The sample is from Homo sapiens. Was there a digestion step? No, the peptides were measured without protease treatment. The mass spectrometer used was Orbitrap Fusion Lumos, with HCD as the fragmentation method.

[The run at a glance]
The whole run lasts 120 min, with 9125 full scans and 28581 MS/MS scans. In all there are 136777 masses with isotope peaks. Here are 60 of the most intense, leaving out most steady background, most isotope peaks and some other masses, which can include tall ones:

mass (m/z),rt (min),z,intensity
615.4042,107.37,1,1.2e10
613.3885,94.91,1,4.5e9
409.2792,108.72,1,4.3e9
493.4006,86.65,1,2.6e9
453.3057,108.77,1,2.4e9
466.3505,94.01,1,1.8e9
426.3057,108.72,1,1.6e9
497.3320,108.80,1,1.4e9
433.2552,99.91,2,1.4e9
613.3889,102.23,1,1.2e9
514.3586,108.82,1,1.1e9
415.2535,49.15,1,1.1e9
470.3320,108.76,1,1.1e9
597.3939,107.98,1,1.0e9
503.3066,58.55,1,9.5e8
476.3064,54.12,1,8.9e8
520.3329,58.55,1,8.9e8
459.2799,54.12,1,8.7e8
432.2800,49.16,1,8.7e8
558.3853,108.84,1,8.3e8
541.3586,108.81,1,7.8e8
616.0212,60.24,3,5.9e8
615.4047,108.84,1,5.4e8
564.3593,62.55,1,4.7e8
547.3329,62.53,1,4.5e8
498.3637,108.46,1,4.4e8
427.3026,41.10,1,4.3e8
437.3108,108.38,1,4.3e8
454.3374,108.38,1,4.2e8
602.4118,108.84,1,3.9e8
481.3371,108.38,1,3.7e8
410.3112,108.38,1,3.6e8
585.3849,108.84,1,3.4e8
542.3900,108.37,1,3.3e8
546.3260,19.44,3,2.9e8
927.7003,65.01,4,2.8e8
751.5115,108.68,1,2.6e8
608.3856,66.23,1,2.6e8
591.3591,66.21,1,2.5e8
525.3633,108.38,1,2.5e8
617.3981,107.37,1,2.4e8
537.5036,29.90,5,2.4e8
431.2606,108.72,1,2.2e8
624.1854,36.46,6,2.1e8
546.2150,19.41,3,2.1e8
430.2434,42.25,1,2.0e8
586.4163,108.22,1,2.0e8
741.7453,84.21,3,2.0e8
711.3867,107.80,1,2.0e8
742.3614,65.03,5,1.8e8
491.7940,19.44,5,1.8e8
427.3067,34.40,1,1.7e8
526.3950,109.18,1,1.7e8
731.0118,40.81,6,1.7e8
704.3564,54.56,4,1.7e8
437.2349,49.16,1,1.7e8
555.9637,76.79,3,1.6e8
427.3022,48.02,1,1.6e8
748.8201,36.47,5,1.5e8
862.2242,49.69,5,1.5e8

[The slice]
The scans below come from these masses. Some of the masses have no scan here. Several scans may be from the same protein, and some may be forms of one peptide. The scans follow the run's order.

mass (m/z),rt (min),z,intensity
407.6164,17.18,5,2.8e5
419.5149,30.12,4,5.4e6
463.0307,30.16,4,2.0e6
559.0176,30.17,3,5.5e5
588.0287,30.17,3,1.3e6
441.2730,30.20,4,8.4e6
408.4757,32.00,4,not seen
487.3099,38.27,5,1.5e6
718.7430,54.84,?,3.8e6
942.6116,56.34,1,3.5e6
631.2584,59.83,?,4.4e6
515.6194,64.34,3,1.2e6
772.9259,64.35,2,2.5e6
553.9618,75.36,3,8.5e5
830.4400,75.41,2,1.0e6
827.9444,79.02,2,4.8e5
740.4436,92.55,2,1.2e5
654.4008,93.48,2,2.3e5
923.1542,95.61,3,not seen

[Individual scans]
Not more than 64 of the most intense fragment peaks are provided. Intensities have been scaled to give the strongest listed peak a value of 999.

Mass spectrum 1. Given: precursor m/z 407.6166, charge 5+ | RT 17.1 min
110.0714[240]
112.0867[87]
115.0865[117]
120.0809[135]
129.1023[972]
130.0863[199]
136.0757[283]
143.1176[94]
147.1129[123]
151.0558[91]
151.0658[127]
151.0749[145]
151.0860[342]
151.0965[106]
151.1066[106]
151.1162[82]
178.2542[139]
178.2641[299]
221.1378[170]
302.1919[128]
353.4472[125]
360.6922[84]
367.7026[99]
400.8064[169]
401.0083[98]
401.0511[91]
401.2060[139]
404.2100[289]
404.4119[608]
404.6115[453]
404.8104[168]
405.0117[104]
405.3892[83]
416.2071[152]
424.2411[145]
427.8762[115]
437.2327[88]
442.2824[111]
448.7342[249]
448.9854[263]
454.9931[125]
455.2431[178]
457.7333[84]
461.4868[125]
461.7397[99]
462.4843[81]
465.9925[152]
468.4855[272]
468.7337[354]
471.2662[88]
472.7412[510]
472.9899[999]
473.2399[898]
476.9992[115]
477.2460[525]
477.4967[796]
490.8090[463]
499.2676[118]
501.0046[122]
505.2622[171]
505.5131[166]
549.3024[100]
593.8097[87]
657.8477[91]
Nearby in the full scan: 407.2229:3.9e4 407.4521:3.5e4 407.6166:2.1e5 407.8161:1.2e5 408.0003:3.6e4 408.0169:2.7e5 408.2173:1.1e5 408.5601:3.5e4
Possible identities:
#1 RQRMMQMYRHKRANK, probability 90%
Peak assignments:
mz,ion
110.07,imm(H)
112.09,imm(R-NH3)
129.10,y1-H2O
130.09,y1-NH3
136.08,imm(Y)
147.11,y1
221.14,b3^2+
404.21,precursor-NH3^5+
404.41,precursor-NH3^5+ 13C
404.61,precursor-NH3^5+ 13C2
404.81,precursor-NH3^5+ 13C3
416.21,b6^2+
424.24,b3-NH3
427.88,b9^3+
471.27,y4-NH3
593.81,y9-NH3^2+
657.85,y10-NH3^2+

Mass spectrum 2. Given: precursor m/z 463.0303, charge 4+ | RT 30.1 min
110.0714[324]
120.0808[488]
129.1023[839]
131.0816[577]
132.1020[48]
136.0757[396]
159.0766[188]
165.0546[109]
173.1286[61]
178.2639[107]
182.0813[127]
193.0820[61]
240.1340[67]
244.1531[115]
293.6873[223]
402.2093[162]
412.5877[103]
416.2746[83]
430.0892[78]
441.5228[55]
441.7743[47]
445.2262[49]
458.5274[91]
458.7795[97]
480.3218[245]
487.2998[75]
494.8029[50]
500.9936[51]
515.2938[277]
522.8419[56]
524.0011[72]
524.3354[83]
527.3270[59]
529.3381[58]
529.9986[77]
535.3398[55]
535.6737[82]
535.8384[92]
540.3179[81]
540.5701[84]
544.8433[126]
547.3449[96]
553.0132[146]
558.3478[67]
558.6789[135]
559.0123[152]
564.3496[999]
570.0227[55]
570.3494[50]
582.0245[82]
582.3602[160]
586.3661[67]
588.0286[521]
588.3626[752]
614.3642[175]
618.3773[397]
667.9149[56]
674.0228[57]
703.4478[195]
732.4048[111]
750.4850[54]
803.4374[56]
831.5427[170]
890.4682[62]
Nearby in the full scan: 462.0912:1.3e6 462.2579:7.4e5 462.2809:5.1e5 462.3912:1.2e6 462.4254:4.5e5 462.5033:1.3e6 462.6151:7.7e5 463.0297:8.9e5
Possible identities:
#1 SASRIVFEKKLRIKSS, probability 99%
Peak assignments:
mz,ion
120.08,imm(F)
131.08,a2
159.08,b2
193.08,y2
402.21,b4
412.59,y10^3+
416.27,y7^2+
458.53,precursor-H2O^4+
458.78,precursor-NH3^4+
480.32,y8^2+
487.30,a5
515.29,b5
535.34,y13^3+
535.67,y13^3+ 13C
535.84,y9-H2O^2+
544.84,y9^2+
553.01,b14^3+
564.35,y14^3+
582.02,b15^3+
582.36,b15^3+ 13C
586.37,a6
588.03,y15^3+
588.36,y15^3+ 13C
614.36,b6
618.38,y10^2+
667.91,y11^2+
703.45,y6
831.54,y7
890.47,b8

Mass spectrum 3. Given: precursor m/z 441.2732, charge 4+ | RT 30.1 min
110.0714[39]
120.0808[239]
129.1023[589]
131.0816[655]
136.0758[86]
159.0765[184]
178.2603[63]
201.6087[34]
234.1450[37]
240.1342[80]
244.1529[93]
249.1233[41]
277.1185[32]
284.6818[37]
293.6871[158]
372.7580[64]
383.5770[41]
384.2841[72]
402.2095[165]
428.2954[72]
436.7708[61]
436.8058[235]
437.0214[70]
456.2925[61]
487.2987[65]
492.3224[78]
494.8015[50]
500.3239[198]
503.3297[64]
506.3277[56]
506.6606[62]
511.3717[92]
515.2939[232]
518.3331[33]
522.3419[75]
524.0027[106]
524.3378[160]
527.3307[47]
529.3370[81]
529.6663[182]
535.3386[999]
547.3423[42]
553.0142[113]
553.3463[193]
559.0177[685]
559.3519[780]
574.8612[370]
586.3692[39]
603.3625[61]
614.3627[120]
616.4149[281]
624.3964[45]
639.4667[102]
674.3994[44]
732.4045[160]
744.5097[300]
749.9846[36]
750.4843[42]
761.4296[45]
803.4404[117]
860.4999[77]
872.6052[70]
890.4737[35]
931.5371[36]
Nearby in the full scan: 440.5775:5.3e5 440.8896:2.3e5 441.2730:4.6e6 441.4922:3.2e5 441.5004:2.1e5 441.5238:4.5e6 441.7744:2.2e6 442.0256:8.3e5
Against scan 2, this peptide measures about 87.03 Da lighter. The peaks in common include that scan's b2, b4, b5, b6, b8 and b14^3+. Moved by the same mass, divided by the ion's charge: that scan's y6 to 616.41 (y5 here), y7 to 744.51 (y6 here), y7^2+ to 372.76 (y6^2+ here), y8^2+ to 436.81 (y7^2+ here), y10^2+ to 574.86 (y9^2+ here).
Possible identities:
#1 SASRIVFEKKLRIKS, probability 99%
Peak assignments:
mz,ion
120.08,imm(F)
131.08,a2
159.08,b2
201.61,b4^2+
234.15,y2
249.12,int(FE-CO)
277.12,int(FE)
372.76,y6^2+
383.58,y9^3+
402.21,b4
428.30,y7-NH3^2+
436.77,precursor-H2O^4+
436.81,y7^2+
437.02,precursor-NH3^4+
456.29,int(SRIV)
487.30,a5
492.32,y8-H2O^2+
503.33,y4
506.33,y12^3+
506.66,y12^3+ 13C
511.37,int(KLRI)
515.29,b5
535.34,y13^3+
553.01,b14^3+
553.35,b14^3+ 13C
559.02,y14^3+
559.35,y14^3+ 13C
574.86,y9^2+
586.37,a6
614.36,b6
616.41,y5
624.40,y10^2+
744.51,y6
749.98,y12-H2O^2+
750.48,y12-H2O^2+ 13C
761.43,b7
872.61,y7
890.47,b8

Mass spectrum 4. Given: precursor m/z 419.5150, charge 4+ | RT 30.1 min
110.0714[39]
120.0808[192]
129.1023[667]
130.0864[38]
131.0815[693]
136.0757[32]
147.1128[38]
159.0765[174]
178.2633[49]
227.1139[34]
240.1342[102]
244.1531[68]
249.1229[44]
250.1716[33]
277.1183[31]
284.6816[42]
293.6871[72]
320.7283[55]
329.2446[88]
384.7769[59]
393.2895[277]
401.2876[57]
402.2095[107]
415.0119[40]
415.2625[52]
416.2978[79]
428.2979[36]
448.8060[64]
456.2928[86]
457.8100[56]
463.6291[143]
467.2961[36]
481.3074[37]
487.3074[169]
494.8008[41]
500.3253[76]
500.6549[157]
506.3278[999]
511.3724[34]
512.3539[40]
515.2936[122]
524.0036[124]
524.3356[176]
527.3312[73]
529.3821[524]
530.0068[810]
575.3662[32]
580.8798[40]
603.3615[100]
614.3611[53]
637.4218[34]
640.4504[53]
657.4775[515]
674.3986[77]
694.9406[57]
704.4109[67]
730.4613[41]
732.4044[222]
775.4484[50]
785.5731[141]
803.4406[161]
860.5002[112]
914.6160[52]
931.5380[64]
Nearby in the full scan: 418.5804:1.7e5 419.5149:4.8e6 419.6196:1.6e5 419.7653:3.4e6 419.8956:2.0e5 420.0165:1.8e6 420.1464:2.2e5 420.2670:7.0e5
Against scan 3, the neutral mass is about 87.03 Da lighter. Recurring here: scan 3's b2, b4, b5 and b6. Shifted by that mass, divided by the ion's charge: that scan's y2 to 147.11 (y1 here), y4 to 416.30 (y3 here), y5 to 529.38 (y4 here), y6 to 657.48 (y5 here), y6^2+ to 329.24 (y5^2+ here).
Possible identities:
#1 SASRIVFEKKLRIK, probability 99%
Peak assignments:
mz,ion
120.08,imm(F)
129.10,y1-H2O
130.09,y1-NH3
131.08,a2
147.11,y1
159.08,b2
249.12,int(FE-CO)
277.12,int(FE)
320.73,y5-NH3^2+
329.24,y5^2+
384.78,y6-NH3^2+
393.29,y6^2+
402.21,b4
415.01,precursor-H2O^4+
415.26,precursor-NH3^4+
416.30,y3
448.81,y7-H2O^2+
456.29,int(SRIV)
457.81,y7^2+
506.33,y12^3+
511.37,y4-H2O
512.35,y4-NH3
515.29,b5
529.38,y4
530.01,y13^3+
580.88,y9^2+
614.36,b6
637.42,y10^2+
640.45,y5-NH3
657.48,y5
785.57,y6
914.62,y7

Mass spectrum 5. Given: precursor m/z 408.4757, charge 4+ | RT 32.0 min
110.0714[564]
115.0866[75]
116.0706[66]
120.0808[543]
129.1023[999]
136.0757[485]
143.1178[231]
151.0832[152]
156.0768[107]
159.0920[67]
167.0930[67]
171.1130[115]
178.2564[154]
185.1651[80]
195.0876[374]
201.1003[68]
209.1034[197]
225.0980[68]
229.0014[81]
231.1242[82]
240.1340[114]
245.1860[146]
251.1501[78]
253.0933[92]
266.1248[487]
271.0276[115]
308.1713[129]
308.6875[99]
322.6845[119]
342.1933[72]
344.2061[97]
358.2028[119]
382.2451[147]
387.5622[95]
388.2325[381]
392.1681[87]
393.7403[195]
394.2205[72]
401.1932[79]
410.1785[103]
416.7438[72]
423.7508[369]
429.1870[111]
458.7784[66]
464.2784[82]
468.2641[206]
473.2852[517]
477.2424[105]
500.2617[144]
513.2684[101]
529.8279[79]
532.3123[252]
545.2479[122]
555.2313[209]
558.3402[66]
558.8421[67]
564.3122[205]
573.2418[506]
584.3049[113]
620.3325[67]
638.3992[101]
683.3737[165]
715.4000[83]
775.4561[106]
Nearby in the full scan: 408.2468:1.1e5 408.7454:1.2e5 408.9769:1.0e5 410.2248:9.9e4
Possible identities:
#1 GHAYSGIVAHQKHLL, probability 99%
Peak assignments:
mz,ion
110.07,imm(H)
136.08,imm(Y)
143.12,int(GI-CO)
167.09,a2
171.11,int(GI)
195.09,b2
209.10,int(HA)
245.19,y2
251.15,int(HL)
266.12,b3
308.17,int(VAH)
382.25,y3
388.23,y6^2+
394.22,y14^4+
401.19,a4
423.75,y7^2+
429.19,b4
473.29,y8^2+
529.83,y9^2+
545.25,a6
555.23,b6-H2O
558.34,y10^2+
558.84,y10^2+ 13C
573.24,b6
638.40,y5
775.46,y6

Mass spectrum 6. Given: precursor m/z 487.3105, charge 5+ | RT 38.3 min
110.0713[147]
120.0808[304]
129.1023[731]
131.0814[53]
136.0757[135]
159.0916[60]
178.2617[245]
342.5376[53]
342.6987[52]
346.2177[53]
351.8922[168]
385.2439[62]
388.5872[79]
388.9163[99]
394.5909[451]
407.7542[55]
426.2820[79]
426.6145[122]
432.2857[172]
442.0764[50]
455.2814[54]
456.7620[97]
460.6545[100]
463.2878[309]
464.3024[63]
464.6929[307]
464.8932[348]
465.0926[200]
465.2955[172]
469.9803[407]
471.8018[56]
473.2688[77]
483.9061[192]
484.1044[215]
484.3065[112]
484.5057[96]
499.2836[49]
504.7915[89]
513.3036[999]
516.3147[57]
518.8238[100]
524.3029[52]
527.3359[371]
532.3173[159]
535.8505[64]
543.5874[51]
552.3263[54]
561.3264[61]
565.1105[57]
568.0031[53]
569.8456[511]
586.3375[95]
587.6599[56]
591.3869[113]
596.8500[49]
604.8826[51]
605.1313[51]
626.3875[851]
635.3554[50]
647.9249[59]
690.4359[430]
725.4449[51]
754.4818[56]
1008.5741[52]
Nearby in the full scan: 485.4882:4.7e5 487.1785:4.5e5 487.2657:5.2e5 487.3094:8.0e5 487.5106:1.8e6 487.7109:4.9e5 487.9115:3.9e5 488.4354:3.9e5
Possible identities:
#1 SRAVRNLKKKLLPWQRRGLL, probability 90%
Peak assignments:
mz,ion
159.09,imm(W)
342.54,y8^3+
342.70,b6^2+
351.89,b9^3+
394.59,b10^3+
432.29,b11^3+
463.29,b8^2+
469.98,b12^3+
483.91,precursor-NH3^5+
484.10,precursor-NH3^5+ 13C
484.31,precursor-NH3^5+ 13C2
484.51,precursor-NH3^5+ 13C3
504.79,y8-NH3^2+
513.30,y8^2+
518.82,b9-NH3^2+
527.34,b9^2+
561.33,y9-NH3^2+
569.85,y9^2+
591.39,b10^2+
626.39,y10^2+
647.92,b11^2+
690.44,y11^2+
725.44,y6-NH3
754.48,y12^2+
1008.57,y8-NH3

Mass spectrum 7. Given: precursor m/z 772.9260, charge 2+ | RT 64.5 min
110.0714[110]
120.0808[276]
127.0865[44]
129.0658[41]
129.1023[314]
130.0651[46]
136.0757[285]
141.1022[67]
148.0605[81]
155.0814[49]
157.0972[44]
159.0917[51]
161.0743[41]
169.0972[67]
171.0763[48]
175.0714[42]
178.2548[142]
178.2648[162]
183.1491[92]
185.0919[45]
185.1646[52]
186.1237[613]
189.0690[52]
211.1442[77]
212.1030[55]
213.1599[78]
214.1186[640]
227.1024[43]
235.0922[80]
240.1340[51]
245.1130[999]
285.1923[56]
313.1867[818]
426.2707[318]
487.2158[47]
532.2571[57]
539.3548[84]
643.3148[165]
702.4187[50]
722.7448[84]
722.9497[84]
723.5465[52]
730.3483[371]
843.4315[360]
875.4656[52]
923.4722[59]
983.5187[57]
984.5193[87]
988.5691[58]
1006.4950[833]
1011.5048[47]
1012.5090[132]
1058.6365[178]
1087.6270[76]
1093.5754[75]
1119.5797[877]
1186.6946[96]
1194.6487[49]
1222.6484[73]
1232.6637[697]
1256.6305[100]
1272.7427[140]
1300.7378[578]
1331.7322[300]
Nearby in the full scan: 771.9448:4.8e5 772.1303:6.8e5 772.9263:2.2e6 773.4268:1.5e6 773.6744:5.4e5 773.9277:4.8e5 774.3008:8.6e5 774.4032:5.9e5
Possible identities:
#1 NVVIIYLSRAGNPE, probability 99%
Peak assignments:
mz,ion
129.07,int(AG)
136.08,imm(Y)
148.06,y1
185.16,int(VI-CO)
186.12,a2
212.10,int(NP)
213.16,int(VI)
214.12,b2
227.10,y2-H2O
245.11,y2
285.19,a3
313.19,b3
426.27,b4
487.22,y5
539.35,b5
643.31,y6
702.42,b6
730.35,y7
843.43,y8
1006.50,y9
1058.64,b9
1119.58,y10
1186.69,b11
1232.66,y11
1272.74,a12
1300.74,b12
1331.73,y12

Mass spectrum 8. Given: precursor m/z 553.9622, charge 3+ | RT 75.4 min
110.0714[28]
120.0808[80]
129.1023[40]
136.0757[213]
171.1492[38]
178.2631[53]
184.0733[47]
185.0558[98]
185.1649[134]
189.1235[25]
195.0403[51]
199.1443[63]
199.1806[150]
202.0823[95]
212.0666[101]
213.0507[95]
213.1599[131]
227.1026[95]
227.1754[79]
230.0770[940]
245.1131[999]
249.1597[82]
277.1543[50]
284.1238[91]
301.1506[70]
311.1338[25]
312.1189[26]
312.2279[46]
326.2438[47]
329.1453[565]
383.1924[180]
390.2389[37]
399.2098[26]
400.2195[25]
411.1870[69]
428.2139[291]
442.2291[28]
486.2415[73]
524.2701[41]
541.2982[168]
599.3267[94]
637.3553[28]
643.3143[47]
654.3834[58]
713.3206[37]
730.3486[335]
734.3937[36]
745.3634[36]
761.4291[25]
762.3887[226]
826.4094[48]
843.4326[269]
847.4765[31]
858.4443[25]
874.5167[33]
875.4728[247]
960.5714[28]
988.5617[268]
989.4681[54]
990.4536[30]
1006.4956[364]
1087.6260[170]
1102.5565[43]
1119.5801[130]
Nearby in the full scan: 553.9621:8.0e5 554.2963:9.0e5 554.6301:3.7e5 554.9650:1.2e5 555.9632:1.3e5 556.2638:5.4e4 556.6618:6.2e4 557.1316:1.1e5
Relative to scan 7, this peptide measures about 115.03 Da heavier. Recurring here: that scan's y2, y6, y7, y8, y9 and y10. Moved by the same mass: that scan's b2 to 329.15 (b3 here), b3 to 428.21 (b4 here), b4 to 541.30 (b5 here), b5 to 654.38 (b6 here).
Possible identities:
#1 DNVVIIYLSRAGNPE, probability 99%
Peak assignments:
mz,ion
136.08,imm(Y)
171.15,int(VV-CO)
185.16,int(VI-CO)
199.14,int(VV)
199.18,int(II-CO)
202.08,a2
212.07,b2-H2O
213.05,b2-NH3
213.16,int(VI)
227.10,y2-H2O
227.18,int(II)
230.08,b2
245.11,y2
249.16,int(IY-CO)
277.15,int(IY)
301.15,a3
311.13,b3-H2O
312.12,b3-NH3
312.23,int(VVI)
326.24,int(VII)
329.15,b3
390.24,int(IIY)
399.21,int(RAGN)
400.22,a4
411.19,b4-NH3
428.21,b4
524.27,b5-NH3
541.30,b5
637.36,b6-NH3
643.31,y6
654.38,b6
713.32,y7-NH3
730.35,y7
826.41,y8-NH3
843.43,y8
989.47,y9-NH3
1006.50,y9
1102.56,y10-NH3
1119.58,y10

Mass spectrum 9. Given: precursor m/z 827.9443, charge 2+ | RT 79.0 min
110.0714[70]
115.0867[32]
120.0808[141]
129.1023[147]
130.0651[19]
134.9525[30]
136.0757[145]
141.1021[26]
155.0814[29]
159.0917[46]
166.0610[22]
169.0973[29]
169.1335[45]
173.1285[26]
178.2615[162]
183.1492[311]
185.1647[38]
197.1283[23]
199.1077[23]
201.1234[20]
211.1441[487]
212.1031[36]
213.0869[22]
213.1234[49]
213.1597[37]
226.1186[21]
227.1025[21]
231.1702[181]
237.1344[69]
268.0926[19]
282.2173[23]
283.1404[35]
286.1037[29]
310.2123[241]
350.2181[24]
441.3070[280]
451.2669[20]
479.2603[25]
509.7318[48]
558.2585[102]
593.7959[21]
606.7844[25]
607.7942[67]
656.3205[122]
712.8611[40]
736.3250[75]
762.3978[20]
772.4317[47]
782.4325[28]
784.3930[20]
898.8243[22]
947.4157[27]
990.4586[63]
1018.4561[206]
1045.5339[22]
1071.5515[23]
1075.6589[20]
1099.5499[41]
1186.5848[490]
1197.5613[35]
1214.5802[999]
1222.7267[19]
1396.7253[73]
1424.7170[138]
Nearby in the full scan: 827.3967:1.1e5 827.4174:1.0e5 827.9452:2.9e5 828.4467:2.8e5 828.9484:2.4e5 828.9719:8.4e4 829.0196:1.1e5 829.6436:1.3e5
Possible identities:
#1 DSTEFRPNAPVPLVI, probability 99%
Peak assignments:
mz,ion
120.08,imm(F)
141.10,int(AP-CO)
169.10,int(AP)
169.13,int(PV-CO)
183.15,int(PL-CO)
197.13,int(PV)
211.14,int(PL)
212.10,int(PN)
213.16,y2-H2O
231.17,y2
283.14,int(PNA)
286.10,b3-H2O
310.21,int(VPL)
441.31,y4
479.26,int(PNAPV)
509.73,b9^2+
558.26,b10^2+
607.79,b11^2+
656.32,b12^2+
712.86,b13^2+
736.33,b6
762.40,b14^2+
947.42,b8
990.46,a9
1018.46,b9
1075.66,y10
1186.58,a11
1197.56,b11-NH3
1214.58,b11
1222.73,y11
1396.73,a13
1424.72,b13

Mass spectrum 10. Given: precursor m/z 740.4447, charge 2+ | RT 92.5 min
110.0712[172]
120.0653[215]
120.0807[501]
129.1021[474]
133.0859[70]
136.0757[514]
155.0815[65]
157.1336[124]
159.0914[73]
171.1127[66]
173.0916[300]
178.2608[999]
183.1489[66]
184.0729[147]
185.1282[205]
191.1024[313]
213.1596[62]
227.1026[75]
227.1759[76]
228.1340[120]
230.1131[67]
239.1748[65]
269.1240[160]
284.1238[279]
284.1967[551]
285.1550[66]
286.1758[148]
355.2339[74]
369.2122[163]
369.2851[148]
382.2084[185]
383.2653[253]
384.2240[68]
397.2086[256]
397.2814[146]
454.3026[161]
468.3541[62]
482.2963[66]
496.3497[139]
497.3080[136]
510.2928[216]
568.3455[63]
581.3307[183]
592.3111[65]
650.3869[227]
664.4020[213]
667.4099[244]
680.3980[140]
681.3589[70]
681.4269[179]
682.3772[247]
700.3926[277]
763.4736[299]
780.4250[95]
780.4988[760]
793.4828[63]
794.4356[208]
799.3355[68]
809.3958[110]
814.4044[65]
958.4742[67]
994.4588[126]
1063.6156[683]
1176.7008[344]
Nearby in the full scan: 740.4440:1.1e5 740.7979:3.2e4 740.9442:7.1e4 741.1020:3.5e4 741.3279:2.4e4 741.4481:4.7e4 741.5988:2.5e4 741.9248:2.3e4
Possible identities:
#1 IGIIVANVPEGLLAT, probability 99%
Peak assignments:
mz,ion
120.07,y1
171.11,b2
173.09,y2-H2O
191.10,y2
284.12,int(PEG)
284.20,b3
285.16,int(VAN)
286.18,y3-H2O
355.23,int(GLLA)
369.29,a4
382.21,int(ANVP)
383.27,int(GIIV)
384.22,int(VANV)
397.21,int(PEGL)
397.28,b4
468.35,a5
496.35,b5
510.29,int(PEGLL)
581.33,int(PEGLLA)
664.40,b7-NH3
681.43,b7
682.38,y7-H2O
700.39,y7
763.47,b8-NH3
780.50,b8
1063.62,b11
1176.70,b12

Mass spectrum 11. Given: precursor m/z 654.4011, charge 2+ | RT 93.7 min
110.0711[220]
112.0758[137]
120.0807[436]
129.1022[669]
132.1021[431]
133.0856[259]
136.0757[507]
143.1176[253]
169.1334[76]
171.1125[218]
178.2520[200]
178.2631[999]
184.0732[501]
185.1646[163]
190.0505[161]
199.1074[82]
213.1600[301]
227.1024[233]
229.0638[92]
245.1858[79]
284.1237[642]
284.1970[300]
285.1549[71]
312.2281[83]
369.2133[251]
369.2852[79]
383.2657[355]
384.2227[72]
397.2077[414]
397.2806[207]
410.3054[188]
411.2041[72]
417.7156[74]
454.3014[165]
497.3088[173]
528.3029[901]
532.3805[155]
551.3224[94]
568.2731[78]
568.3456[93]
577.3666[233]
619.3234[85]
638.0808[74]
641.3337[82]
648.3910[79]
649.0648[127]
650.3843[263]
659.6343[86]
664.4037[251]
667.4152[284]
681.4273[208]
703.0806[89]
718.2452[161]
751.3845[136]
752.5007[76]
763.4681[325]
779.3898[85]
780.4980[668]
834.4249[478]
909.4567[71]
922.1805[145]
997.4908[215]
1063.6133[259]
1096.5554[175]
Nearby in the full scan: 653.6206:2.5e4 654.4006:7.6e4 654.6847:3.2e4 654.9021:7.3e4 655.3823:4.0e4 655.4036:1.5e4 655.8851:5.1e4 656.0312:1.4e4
Compared with scan 10, the neutral mass is about 172.09 Da lighter. Shared peaks include scan 10's b2, b3, b4, b7, b8 and b11. Moved by the same mass: that scan's y7 to 528.30 (y5 here).
Possible identities:
#1 IGIIVANVPEGLL, probability 99%
Peak assignments:
mz,ion
132.10,y1
143.12,a2
171.11,b2
245.19,y2
284.12,int(PEG)
284.20,b3
285.15,int(VAN)
369.29,a4
383.27,int(GIIV)
384.22,int(VANV)
397.21,int(PEGL)
397.28,b4
528.30,y5
664.40,b7-NH3
681.43,b7
752.50,a8
763.47,b8-NH3
780.50,b8
1063.61,b11

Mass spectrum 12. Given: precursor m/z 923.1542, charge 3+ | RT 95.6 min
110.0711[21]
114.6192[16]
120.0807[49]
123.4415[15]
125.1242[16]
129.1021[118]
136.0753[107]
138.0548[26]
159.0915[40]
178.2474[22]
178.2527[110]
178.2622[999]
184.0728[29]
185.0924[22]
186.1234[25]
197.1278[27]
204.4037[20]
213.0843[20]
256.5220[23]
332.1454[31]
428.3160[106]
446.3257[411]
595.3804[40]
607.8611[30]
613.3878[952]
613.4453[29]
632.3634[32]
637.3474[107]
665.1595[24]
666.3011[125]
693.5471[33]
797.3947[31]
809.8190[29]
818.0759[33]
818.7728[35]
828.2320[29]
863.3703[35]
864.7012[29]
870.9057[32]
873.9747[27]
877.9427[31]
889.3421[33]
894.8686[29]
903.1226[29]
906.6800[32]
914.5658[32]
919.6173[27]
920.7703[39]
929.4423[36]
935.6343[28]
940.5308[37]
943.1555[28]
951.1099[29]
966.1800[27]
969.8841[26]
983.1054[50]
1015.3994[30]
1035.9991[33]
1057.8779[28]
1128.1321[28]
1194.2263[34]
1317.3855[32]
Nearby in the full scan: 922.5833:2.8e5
Possible identities: no confident match

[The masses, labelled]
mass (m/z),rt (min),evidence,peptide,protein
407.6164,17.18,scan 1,RQRMMQMYRHKRANK,SUGP2
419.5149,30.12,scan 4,SASRIVFEKKLRIK,SERPINF1
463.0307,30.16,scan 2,SASRIVFEKKLRIKSS,SERPINF1
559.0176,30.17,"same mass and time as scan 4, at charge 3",SASRIVFEKKLRIK,SERPINF1
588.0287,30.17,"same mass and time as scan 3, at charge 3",SASRIVFEKKLRIKS,SERPINF1
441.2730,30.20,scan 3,SASRIVFEKKLRIKS,SERPINF1
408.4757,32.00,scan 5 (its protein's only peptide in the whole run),GHAYSGIVAHQKHLL,CXCL16 (rests on one peptide)
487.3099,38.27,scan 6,SRAVRNLKKKLLPWQRRGLL,SUGP2
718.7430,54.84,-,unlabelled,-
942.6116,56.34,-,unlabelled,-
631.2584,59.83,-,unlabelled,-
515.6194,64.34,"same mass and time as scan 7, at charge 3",NVVIIYLSRAGNPE,ISLR
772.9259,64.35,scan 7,NVVIIYLSRAGNPE,ISLR
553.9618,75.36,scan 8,DNVVIIYLSRAGNPE,ISLR
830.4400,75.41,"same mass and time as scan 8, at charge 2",DNVVIIYLSRAGNPE,ISLR
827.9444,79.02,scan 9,DSTEFRPNAPVPLVI,CTPS2
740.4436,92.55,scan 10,IGIIVANVPEGLLAT,ATP1A1 (or a close relative)
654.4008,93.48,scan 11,IGIIVANVPEGLL,ATP1A1 (or a close relative)
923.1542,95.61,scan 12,unlabelled,-

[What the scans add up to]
- Scans 1 and 6: 2 peptides of SURP and G-patch domain-containing protein 2 (SUGP2, Q8IX01). These scans cover residues 664-683 and 1068-1082 of its 1082 residues.
- Scans 2, 3 and 4: 3 peptides of Pigment epithelium-derived factor (SERPINF1, P36955). These scans cover residues 138-153 of its 418 residues.
- Scans 7 and 8: 2 peptides of Immunoglobulin superfamily containing leucine-rich repeat protein (ISLR, O14498). These scans cover residues 383-397 of its 428 residues.
- Scans 10 and 11: 2 peptides of Sodium/potassium-transporting ATPase subunit alpha-1 (ATP1A1, P05023). These scans cover residues 325-339 of its 1023 residues. Each could also come from a close relative.